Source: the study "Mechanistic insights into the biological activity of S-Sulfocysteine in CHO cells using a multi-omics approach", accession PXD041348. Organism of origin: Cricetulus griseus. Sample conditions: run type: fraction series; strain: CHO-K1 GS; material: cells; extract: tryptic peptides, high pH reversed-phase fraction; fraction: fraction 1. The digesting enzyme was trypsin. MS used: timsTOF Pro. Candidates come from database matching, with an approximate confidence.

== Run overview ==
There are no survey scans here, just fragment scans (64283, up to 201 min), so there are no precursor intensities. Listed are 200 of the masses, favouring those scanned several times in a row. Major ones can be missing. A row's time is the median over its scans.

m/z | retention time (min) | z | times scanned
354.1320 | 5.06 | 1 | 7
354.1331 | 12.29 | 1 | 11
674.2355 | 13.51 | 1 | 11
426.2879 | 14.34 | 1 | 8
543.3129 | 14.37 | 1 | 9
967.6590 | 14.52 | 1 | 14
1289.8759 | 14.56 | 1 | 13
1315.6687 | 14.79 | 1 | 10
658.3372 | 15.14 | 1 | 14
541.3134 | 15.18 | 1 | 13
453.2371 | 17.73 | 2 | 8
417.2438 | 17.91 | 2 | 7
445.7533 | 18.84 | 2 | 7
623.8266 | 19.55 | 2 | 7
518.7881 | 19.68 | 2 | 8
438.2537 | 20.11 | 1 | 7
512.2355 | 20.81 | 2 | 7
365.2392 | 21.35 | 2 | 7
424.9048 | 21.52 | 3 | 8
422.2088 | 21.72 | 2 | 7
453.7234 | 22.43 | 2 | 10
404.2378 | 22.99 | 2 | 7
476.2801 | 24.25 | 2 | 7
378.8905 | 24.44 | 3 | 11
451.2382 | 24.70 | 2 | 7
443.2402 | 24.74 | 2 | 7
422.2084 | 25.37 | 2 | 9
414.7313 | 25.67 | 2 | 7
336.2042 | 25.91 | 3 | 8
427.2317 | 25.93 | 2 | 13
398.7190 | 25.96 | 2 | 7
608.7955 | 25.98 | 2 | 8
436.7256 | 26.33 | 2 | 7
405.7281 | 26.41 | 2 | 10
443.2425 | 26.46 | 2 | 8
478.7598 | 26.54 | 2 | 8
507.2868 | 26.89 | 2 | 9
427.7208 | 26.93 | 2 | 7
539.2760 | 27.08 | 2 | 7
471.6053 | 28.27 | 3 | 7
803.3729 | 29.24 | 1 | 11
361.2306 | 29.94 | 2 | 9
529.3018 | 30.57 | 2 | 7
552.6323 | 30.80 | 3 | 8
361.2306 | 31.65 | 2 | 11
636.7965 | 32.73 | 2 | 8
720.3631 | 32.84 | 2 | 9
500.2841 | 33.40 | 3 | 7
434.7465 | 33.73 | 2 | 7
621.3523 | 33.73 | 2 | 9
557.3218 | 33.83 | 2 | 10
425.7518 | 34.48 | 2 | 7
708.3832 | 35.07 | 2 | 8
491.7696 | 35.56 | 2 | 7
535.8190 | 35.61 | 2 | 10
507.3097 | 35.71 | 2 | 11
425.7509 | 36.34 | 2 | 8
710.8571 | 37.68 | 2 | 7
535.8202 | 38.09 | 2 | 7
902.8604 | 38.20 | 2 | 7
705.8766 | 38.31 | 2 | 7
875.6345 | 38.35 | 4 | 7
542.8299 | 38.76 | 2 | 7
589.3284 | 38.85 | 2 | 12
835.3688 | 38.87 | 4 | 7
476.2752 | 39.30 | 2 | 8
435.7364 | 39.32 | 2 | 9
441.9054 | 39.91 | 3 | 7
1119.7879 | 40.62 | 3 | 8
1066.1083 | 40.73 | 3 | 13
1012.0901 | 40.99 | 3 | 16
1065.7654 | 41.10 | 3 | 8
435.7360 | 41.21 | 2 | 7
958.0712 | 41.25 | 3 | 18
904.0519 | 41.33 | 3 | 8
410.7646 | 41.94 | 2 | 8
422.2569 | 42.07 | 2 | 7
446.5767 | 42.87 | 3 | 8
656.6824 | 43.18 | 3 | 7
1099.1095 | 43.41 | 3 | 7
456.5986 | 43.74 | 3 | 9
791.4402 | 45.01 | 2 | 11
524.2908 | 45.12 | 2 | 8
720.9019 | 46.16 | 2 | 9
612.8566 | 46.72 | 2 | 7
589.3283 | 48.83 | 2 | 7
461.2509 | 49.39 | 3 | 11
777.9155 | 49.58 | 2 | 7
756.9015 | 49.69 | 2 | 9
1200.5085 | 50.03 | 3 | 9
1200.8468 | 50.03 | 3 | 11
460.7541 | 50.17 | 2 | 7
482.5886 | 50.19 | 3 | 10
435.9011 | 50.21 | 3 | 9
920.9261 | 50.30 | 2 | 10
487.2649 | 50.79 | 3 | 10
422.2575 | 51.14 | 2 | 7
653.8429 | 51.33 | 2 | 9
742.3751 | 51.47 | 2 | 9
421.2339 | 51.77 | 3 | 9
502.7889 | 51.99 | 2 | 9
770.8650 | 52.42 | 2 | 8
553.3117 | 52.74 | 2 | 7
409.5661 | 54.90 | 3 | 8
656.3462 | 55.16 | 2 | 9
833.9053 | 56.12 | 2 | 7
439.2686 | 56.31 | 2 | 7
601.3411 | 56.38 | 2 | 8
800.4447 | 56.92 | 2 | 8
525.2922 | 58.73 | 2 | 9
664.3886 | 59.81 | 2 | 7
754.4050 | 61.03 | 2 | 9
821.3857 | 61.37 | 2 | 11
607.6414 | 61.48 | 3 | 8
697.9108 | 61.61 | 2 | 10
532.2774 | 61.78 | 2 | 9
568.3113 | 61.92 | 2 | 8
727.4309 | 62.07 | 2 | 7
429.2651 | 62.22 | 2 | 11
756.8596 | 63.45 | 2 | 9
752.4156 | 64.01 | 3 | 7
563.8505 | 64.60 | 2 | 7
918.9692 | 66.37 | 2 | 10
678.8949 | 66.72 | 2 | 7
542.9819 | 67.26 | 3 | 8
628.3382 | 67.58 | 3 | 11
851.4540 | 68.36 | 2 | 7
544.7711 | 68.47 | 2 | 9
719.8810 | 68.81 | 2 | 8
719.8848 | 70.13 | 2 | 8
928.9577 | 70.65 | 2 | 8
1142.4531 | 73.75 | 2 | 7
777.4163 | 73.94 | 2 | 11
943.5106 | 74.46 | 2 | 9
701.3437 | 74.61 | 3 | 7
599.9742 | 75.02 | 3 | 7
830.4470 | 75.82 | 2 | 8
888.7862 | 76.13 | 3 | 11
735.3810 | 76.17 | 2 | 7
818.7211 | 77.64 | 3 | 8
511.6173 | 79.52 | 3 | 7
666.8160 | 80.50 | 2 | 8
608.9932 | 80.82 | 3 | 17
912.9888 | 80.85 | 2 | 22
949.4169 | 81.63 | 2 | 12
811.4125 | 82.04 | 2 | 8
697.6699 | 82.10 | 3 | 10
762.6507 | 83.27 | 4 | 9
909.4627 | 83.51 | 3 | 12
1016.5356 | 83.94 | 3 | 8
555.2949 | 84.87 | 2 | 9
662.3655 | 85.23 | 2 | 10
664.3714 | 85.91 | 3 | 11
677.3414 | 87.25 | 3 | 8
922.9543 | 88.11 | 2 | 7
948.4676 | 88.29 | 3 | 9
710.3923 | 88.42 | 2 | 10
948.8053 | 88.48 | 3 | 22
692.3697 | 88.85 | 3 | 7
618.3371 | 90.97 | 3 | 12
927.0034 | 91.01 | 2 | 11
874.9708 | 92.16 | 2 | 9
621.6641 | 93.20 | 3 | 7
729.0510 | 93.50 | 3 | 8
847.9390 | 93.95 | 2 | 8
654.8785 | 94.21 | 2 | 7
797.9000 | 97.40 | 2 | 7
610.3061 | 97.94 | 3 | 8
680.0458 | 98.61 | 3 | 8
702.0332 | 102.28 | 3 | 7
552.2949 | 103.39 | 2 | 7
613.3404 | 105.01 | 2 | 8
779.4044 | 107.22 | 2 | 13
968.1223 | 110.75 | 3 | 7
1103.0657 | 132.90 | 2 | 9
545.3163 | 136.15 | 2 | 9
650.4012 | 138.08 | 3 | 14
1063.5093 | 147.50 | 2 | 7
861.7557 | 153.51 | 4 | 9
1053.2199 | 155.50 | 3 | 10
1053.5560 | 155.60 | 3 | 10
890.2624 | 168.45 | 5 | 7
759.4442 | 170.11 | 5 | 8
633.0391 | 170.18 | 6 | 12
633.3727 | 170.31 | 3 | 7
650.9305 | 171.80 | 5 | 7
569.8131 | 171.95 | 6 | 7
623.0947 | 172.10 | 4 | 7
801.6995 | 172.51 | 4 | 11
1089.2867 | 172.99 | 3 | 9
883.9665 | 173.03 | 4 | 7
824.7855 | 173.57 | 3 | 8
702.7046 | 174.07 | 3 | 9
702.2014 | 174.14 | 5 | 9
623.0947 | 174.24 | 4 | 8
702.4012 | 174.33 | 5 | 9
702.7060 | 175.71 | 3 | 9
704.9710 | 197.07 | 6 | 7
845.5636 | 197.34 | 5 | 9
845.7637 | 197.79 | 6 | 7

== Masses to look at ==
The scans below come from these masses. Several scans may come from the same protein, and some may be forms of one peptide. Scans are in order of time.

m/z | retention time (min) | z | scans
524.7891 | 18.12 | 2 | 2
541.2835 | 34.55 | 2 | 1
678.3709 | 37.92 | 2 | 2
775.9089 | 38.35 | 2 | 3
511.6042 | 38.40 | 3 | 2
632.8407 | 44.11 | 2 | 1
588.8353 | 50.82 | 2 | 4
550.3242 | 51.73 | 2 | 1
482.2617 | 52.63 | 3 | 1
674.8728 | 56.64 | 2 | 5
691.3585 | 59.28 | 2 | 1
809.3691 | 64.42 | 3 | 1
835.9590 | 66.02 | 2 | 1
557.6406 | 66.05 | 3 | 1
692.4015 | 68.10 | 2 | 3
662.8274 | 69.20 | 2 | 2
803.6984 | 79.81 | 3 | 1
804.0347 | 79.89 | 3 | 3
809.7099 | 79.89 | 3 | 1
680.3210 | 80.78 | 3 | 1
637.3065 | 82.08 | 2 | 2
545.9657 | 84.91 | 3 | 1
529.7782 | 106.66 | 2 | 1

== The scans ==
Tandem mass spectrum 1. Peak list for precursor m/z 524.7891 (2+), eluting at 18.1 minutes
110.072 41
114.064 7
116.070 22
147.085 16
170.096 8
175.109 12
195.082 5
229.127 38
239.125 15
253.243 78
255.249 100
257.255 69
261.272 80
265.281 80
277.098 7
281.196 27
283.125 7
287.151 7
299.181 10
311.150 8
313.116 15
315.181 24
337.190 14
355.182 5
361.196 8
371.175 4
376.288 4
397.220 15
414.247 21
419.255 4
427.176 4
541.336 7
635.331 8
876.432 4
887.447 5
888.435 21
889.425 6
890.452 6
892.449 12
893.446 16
Putative peptide: (tmtpro)-NSEPAAR - 0.90
Peak assignments:
414.25: y4
419.26: b1
635.33: b3
229.13: y2-NH3
299.18: y3-H2O
397.22: y4-NH3

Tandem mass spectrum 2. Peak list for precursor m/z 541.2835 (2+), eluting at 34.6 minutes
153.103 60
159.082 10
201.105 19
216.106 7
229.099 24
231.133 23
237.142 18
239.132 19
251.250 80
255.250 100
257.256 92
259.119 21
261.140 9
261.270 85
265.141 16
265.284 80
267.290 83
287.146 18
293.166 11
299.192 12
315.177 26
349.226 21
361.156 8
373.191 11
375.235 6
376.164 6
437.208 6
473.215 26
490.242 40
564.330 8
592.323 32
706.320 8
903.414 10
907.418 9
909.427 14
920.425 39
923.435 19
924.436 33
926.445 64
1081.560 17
Putative peptide: (tmtpro)-ASEPMSR - 0.90
Peak assignments:
490.24: y4
706.32: y6
592.32: b3
376.16: y3-NH3
473.22: y4-NH3
564.33: a3
1081.56: p

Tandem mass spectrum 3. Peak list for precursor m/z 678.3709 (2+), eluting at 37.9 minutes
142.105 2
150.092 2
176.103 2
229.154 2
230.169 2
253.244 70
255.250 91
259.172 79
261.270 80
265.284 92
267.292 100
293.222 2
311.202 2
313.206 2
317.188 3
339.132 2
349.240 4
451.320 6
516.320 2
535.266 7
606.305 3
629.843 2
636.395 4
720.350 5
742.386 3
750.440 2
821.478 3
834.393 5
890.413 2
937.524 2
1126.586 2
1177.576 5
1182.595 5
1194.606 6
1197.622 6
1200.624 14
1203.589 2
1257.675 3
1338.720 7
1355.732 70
Putative peptide: (tmtpro)-DDANNAK(tmtpro) - 0.80
Peak assignments:
451.32: y1
636.40: y3
750.44: y4
821.48: y5
535.27: b2
606.31: b3
720.35: b4
834.39: b5
1355.73: p

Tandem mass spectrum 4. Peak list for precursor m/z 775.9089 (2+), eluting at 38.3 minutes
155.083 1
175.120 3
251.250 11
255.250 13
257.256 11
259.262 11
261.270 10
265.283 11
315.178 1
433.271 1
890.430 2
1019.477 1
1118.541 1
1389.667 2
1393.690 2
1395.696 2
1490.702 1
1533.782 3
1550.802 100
Putative peptide: (tmtpro)-QVESTGSAAGPSR - 0.90
Peak assignments:
175.12: y1
890.43: y10
1019.48: y11
1118.54: y12
433.27: b1
1550.80: p

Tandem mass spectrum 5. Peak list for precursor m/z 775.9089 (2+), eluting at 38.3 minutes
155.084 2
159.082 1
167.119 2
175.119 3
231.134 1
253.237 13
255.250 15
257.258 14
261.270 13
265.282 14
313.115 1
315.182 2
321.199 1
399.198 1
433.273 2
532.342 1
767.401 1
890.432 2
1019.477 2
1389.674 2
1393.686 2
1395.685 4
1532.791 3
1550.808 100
Same precursor as scan 4 and at about the same time. Shared peaks include that scan's b1, y1, y10 and y11.
Putative peptide: (tmtpro)-QVESTGSAAGPSR - 0.90
Peak assignments:
175.12: y1
890.43: y10
1019.48: y11
433.27: b1
532.34: b2
399.20: y4-NH3
767.40: p-NH3^2
1550.81: p

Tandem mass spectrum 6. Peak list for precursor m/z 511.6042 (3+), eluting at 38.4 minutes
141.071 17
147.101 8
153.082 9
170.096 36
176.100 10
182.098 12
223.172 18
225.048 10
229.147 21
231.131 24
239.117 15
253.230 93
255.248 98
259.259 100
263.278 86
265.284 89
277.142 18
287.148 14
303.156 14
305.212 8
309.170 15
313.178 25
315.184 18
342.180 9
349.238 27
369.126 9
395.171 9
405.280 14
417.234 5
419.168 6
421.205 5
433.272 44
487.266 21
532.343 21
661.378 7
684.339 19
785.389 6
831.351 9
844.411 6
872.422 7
Putative peptide: (tmtpro)-QVESTGS(-h2o)AAGPSR - 0.30; or (tmtpro)-QVEST(-h2o)GSAAGPSR - 0.05
Positional isomers that this scan does not fully resolve.
Peak assignments (top candidate):
487.27: y5
684.34: y8
785.39: y9
872.42: y10
433.27: b1
532.34: b2
661.38: b3
342.18: y3-NH3
405.28: a1
305.21: intact tag

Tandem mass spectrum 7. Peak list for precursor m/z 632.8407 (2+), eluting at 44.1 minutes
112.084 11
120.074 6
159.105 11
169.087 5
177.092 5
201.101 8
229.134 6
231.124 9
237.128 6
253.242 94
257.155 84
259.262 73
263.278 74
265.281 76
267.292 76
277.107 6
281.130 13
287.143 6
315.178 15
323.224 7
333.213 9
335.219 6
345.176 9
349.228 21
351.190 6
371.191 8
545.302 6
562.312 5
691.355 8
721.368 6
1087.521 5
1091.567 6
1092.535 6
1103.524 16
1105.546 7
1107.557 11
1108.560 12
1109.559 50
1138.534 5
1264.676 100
Putative peptide: none found

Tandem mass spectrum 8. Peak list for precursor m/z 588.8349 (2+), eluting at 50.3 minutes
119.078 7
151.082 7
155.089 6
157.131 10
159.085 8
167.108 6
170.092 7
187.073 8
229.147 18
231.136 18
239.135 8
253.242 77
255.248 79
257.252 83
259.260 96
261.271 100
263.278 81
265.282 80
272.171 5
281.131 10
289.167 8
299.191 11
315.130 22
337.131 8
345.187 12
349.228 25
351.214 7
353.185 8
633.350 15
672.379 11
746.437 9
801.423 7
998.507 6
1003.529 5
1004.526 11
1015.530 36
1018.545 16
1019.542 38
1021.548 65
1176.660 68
Putative peptide: (tmtpro)-AEGAIAGAGR - 0.90
Peak assignments:
672.38: y8
801.42: y9
633.35: b4
746.44: b5
1176.66: p

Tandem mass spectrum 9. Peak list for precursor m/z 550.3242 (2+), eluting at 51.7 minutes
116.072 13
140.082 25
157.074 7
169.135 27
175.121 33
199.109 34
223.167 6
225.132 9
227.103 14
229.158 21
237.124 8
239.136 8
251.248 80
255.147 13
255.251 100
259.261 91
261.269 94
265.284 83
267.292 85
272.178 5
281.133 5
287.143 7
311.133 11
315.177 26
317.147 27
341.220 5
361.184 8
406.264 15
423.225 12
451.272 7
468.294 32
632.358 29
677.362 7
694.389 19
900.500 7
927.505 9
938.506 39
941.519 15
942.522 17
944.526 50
Putative peptide: (tmtpro)-TPEPVPR - 0.90
Peak assignments:
175.12: y1
468.29: y4
694.39: y6
406.26: b1
632.36: b3
255.15: y2-NH3
451.27: y4-NH3
677.36: y6-NH3

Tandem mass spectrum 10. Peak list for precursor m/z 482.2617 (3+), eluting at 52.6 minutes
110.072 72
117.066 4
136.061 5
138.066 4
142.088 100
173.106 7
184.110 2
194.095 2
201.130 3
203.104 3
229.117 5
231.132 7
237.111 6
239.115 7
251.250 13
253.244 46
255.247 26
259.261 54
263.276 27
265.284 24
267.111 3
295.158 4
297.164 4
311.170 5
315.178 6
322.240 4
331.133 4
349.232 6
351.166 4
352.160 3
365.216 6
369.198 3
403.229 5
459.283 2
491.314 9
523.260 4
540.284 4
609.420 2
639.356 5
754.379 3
Putative peptide: not identified

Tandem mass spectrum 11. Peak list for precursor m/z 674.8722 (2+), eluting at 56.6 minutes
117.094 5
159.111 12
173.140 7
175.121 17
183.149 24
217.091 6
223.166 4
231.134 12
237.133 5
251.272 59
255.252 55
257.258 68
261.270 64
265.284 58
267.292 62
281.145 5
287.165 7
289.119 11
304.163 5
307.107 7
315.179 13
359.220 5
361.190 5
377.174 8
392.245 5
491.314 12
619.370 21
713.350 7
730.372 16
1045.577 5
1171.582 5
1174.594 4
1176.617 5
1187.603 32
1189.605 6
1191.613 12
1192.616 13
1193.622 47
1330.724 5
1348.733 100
Putative peptide: (tmtpro)-SVQPISEER - 0.90
Peak assignments:
175.12: y1
304.16: y2
730.37: y6
392.25: b1
491.31: b2
619.37: b3
1045.58: b7
713.35: y6-NH3
1348.73: p

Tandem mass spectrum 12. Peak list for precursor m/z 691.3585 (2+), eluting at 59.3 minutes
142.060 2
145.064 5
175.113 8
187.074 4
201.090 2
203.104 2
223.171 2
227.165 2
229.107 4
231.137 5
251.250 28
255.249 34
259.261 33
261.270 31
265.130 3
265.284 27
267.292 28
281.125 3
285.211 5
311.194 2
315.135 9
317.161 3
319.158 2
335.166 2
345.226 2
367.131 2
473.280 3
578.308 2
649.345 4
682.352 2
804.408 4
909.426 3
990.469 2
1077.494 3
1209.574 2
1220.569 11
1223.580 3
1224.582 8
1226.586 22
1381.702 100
Putative peptide: (tmtpro)-SGEAMEQGLR - 0.90
Peak assignments:
345.23: y3
473.28: y4
804.41: y7
990.47: y9
578.31: b3
649.35: b4
909.43: b6
1077.49: b8-NH3
682.35: p-H2O^2
1381.70: p

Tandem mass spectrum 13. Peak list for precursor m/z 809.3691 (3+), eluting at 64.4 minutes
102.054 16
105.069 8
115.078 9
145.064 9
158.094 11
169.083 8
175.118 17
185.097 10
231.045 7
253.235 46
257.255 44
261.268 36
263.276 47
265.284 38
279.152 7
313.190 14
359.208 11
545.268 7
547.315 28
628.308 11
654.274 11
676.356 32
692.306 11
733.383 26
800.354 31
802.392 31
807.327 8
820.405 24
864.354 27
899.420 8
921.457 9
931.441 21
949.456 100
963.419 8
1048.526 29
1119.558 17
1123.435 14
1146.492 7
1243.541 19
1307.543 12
Putative peptide: (tmtpro)-NQEGSEVAPSC(cam)VGDM(ox)ADSPR - 0.99
Peak assignments:
175.12: y1
359.21: y3
545.27: y5
692.31: y6
807.33: y7
864.35: y8
963.42: y9
1123.44: y10
1307.54: y12
654.27: y12^2
547.32: b2
676.36: b3
733.38: b4
820.41: b5
949.46: b6
1048.53: b7
1119.56: b8
158.09: y1-NH3
628.31: y6-CH4SO
800.35: y8-CH4SO
899.42: y9-CH4SO
1146.49: y11-CH4SO
1243.54: y12-CH4SO
802.39: b5-H2O
931.44: b6-H2O
921.46: a6
102.05: E immonium

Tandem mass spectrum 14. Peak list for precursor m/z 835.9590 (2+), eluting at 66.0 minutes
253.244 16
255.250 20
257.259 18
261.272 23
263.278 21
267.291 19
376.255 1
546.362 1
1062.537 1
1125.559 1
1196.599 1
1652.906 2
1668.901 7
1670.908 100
Putative peptide: (tmtpro)-AVAEEEEASK(tmtpro) - 0.90
Peak assignments:
1196.60: y8
376.26: b1
546.36: b3
1062.54: b7

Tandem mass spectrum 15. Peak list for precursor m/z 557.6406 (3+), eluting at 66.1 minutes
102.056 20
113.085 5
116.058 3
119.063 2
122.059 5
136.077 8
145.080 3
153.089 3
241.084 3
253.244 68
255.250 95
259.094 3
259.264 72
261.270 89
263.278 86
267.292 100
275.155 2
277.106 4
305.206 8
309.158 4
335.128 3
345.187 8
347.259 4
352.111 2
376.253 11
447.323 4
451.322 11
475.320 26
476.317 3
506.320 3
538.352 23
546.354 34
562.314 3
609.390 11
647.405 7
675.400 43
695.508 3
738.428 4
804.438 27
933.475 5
Putative peptide: (tmtpro)-AVAEEEEASK(tmtpro) - 0.99
Peak assignments:
451.32: y1
538.35: y2
609.39: y3
738.43: y4
376.25: b1
475.32: b2
546.35: b3
675.40: b4
804.44: b5
933.48: b6
447.32: a2
647.41: a4
102.06: E immonium

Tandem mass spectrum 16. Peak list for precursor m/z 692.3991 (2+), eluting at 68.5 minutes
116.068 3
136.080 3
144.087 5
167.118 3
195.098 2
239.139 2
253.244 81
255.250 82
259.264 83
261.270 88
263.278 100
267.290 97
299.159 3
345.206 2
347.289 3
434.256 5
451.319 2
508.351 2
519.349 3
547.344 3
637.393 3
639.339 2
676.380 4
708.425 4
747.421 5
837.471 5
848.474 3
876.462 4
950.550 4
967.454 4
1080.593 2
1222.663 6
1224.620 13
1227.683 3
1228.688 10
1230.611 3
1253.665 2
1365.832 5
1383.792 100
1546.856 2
Putative peptide: (tmtpro)-ELEAEGK(tmtpro) - 0.70; or (tmtpro)-EIEAEGK(tmtpro) - 0.20
Leucine and isoleucine cannot be told apart here.
Peak assignments (top candidate):
451.32: y1
508.35: y2
637.39: y3
708.43: y4
837.47: y5
950.55: y6
434.26: b1
547.34: b2
676.38: b3
747.42: b4
876.46: b5
519.35: a2
848.47: a5
1383.79: p

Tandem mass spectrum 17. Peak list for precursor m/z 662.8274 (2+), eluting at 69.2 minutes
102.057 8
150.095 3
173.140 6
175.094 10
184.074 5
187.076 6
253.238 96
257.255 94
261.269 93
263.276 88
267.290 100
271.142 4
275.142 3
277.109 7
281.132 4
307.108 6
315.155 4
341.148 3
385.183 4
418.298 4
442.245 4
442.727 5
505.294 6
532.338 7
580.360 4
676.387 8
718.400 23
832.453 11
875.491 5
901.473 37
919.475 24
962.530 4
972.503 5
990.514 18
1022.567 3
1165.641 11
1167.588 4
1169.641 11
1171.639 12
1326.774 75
Putative peptide: (tmtpro)-LNEGNSAMAN - 0.99
Peak assignments:
418.30: b1
532.34: b2
718.40: b4
832.45: b5
919.48: b6
990.51: b7
901.47: b6-H2O
972.50: b7-H2O

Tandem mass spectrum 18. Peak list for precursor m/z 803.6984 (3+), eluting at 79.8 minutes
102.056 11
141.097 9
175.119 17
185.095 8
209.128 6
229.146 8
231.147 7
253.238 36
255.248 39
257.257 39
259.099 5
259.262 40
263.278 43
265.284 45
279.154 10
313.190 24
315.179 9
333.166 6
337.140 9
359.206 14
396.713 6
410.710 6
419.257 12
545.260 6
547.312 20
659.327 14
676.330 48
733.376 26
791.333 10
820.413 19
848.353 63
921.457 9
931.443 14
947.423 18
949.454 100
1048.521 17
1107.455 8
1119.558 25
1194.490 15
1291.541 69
Putative peptide: unidentified

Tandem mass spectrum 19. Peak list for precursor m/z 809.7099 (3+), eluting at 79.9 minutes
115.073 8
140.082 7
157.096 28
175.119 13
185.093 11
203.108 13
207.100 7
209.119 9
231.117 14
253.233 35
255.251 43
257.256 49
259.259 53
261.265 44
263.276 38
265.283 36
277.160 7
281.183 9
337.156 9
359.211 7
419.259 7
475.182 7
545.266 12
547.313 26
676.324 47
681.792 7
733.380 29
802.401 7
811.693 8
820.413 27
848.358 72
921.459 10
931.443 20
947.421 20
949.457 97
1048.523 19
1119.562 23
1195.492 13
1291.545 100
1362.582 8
Putative peptide: (tmtpro)-NQEGSEVAP(ox)SC(cam)VGDMADSPR as its M+1 isotope - 0.90
Peak assignments:
175.12: y1
545.27: y5
848.36: y8
947.42: y9
419.26: b1
547.31: b2
733.38: b4
820.41: b5
949.46: b6
1048.52: b7
1119.56: b8
802.40: b5-H2O
931.44: b6-H2O
921.46: a6

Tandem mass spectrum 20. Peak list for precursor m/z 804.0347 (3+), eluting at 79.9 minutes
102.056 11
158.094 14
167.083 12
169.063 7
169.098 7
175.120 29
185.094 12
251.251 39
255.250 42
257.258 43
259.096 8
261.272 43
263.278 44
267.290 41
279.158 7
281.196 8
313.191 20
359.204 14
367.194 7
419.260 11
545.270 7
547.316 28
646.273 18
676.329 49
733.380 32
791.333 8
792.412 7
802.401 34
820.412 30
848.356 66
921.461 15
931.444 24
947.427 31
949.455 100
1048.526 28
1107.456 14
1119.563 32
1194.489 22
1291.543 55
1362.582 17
Against scan 13, the neutral mass is about 16.00 Da lighter. The peaks in common include scan 13's b4, b5, b6, b7, b8, y1, y3 and y5. Shifted by that mass: scan 13's y7 to 791.33, y8 to 848.36, y9 to 947.43, y10 to 1107.46, y12 to 1291.54.
Putative peptide: (tmtpro)-NQEGSEVAPSC(cam)VGDMADSPR - 0.99
Peak assignments:
175.12: y1
359.20: y3
545.27: y5
791.33: y7
848.36: y8
947.43: y9
1107.46: y10
1194.49: y11
1291.54: y12
646.27: y12^2
1362.58: y13
419.26: b1
547.32: b2
733.38: b4
820.41: b5
949.46: b6
1048.53: b7
1119.56: b8
158.09: y1-NH3
802.40: b5-H2O
931.44: b6-H2O
921.46: a6
167.08: PS-H2O internal
169.10: AP internal
185.09: PS internal
102.06: E immonium

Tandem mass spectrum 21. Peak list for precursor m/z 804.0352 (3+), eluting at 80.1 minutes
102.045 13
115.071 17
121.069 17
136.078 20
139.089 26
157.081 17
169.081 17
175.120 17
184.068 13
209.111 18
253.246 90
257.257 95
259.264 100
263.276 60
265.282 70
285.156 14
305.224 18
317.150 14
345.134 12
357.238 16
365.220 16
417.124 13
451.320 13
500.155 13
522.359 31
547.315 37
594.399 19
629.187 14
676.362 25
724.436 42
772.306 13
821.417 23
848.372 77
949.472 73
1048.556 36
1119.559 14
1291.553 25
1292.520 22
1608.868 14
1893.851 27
The same precursor as scan 20 and at about the same time. Shared peaks include that scan's b2, b6, b8, y1, y8 and y12.
Putative peptide: (tmtpro)-NQEGSEVAPSC(cam)VGDMADSPR - 0.90
Peak assignments:
175.12: y1
848.37: y8
1291.55: y12
547.32: b2
676.36: b3
949.47: b6
1119.56: b8

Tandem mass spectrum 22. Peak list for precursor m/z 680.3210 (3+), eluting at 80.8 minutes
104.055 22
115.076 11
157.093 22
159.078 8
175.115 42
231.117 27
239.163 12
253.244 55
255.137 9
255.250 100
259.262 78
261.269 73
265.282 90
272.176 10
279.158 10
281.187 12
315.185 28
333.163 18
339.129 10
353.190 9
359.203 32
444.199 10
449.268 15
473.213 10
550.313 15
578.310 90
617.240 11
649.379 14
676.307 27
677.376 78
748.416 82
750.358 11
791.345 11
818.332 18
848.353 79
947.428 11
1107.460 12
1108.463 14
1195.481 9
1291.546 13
Compared with scan 20, this peptide measures about 371.14 Da lighter. Shared peaks include that scan's y3, y7, y8, y9, y10 and y12. Shifted by that mass: scan 20's b5 to 449.27 (b2 here), b6 to 578.31 (b3 here), b7 to 677.38 (b4 here), b8 to 748.42 (b5 here).
Putative peptide: (tmtpro)-GSEVAPSC(cam)VGDMADSPR - 0.99
Peak assignments:
272.18: y2
359.20: y3
676.31: y6
791.35: y7
848.35: y8
947.43: y9
1107.46: y10
1291.55: y12
449.27: b2
578.31: b3
677.38: b4
748.42: b5
550.31: a3
104.06: M immonium
1108.46: y10 iso1

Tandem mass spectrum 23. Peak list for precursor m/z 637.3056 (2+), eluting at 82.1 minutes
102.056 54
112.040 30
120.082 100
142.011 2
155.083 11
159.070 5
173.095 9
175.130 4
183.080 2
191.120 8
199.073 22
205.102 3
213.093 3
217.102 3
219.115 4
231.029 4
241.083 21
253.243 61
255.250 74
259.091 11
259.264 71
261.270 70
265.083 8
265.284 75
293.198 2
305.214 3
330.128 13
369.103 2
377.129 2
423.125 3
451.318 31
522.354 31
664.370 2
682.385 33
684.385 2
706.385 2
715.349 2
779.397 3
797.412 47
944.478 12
Putative peptide: (ac)-SEAFDC(cam)AK(tmtpro) - 0.99
Peak assignments:
451.32: y1
522.35: y2
682.39: y3
797.41: y4
944.48: y5
259.09: b2
330.13: b3
664.37: y3-H2O
779.40: y4-H2O
241.08: b2-H2O
102.06: a1
120.08: F immonium
305.21: intact tag

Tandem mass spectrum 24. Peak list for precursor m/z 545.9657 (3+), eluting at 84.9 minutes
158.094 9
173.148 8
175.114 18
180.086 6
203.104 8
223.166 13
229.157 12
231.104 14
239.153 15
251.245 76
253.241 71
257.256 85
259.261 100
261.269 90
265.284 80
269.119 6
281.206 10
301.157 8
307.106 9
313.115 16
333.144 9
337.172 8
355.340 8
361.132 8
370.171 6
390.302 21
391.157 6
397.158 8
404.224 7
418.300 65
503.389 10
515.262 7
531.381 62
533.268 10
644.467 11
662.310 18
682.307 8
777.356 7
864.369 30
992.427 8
Putative peptide: (tmtpro)-ILIQSDEETQR - 0.99
Peak assignments:
404.22: y3
533.27: y4
662.31: y5
864.37: y7
992.43: y8
418.30: b1
531.38: b2
644.47: b3
158.09: y1-NH3
515.26: y4-H2O
390.30: a1
503.39: a2

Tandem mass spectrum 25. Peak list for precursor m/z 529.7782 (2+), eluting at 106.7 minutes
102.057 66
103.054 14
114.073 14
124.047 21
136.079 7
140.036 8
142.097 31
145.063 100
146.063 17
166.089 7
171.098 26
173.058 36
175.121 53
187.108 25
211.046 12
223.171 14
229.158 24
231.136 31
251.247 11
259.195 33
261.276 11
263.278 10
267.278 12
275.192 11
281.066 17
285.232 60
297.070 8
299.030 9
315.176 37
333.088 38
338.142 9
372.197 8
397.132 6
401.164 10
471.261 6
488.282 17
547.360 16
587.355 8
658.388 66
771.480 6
Putative peptide: none found

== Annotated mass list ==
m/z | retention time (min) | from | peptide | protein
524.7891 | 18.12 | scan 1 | (tmtpro)-NSEPAAR | Septin9
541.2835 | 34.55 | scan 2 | (tmtpro)-ASEPMSR | Septin9
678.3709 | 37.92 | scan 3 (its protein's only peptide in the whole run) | (tmtpro)-DDANNAK(tmtpro) (uncertain) | Cd81, if the peptide is right (rests on one peptide)
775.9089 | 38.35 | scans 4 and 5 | (tmtpro)-QVESTGSAAGPSR | Septin9
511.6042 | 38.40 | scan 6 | (tmtpro)-QVESTGS(-h2o)AAGPSR (only a guess) | Septin9, if the peptide is right
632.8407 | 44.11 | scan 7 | unknown | -
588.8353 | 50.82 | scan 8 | (tmtpro)-AEGAIAGAGR | Cytoplasmic 60S subunit biogenesis factor ZNF622 (A0A061IK39)
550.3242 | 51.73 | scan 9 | (tmtpro)-TPEPVPR | Septin9
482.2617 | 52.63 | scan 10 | unknown | -
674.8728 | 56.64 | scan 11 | (tmtpro)-SVQPISEER | Septin9
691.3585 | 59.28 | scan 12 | (tmtpro)-SGEAMEQGLR | Uprt
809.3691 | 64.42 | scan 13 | (tmtpro)-NQEGSEVAPSC(cam)VGDM(ox)ADSPR | Septin9
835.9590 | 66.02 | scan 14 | (tmtpro)-AVAEEEEASK(tmtpro) | Cytoplasmic 60S subunit biogenesis factor ZNF622 (A0A061IK39)
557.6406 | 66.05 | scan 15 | (tmtpro)-AVAEEEEASK(tmtpro) | Cytoplasmic 60S subunit biogenesis factor ZNF622 (A0A061IK39)
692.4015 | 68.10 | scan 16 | (tmtpro)-ELEAEGK(tmtpro) (I or L uncertain) | Maco1
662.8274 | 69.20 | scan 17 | (tmtpro)-LNEGNSAMAN | Septin9
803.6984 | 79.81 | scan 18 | unknown | -
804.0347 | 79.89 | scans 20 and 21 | (tmtpro)-NQEGSEVAPSC(cam)VGDMADSPR | Septin9
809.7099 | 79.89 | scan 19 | (tmtpro)-NQEGSEVAP(ox)SC(cam)VGDMADSPR as its M+1 isotope | Septin9
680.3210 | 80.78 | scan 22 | (tmtpro)-GSEVAPSC(cam)VGDMADSPR | Septin9
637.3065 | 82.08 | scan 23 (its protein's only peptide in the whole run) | (ac)-SEAFDC(cam)AK(tmtpro) | Fhl3 (rests on one peptide)
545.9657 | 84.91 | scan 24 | (tmtpro)-ILIQSDEETQR | Uprt
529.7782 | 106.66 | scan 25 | unknown | -

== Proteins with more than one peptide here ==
- Scans 1, 2, 4, 5, 9, 11, 13, 17, 19, 20, 21 and 22: 8 peptides of Septin-9 (Septin9, A0A9J7JUL8). These scans cover residues 92-98, 122-128, 140-152, 165-171, 258-277, 347-355 and 585-594 of its 606 residues. Scan 6 may belong here too.
- Scans 8, 14 and 15: 2 peptides of Cytoplasmic 60S subunit biogenesis factor ZNF622 (H671_2g5611, A0A061IK39). These scans cover residues 56-65 and 160-169 of its 519 residues.
- Scans 12 and 24: 2 peptides of Uracil phosphoribosyltransferase homolog (Uprt, A0A8C2LBP5). These scans cover residues 184-193 and 204-214 of its 306 residues.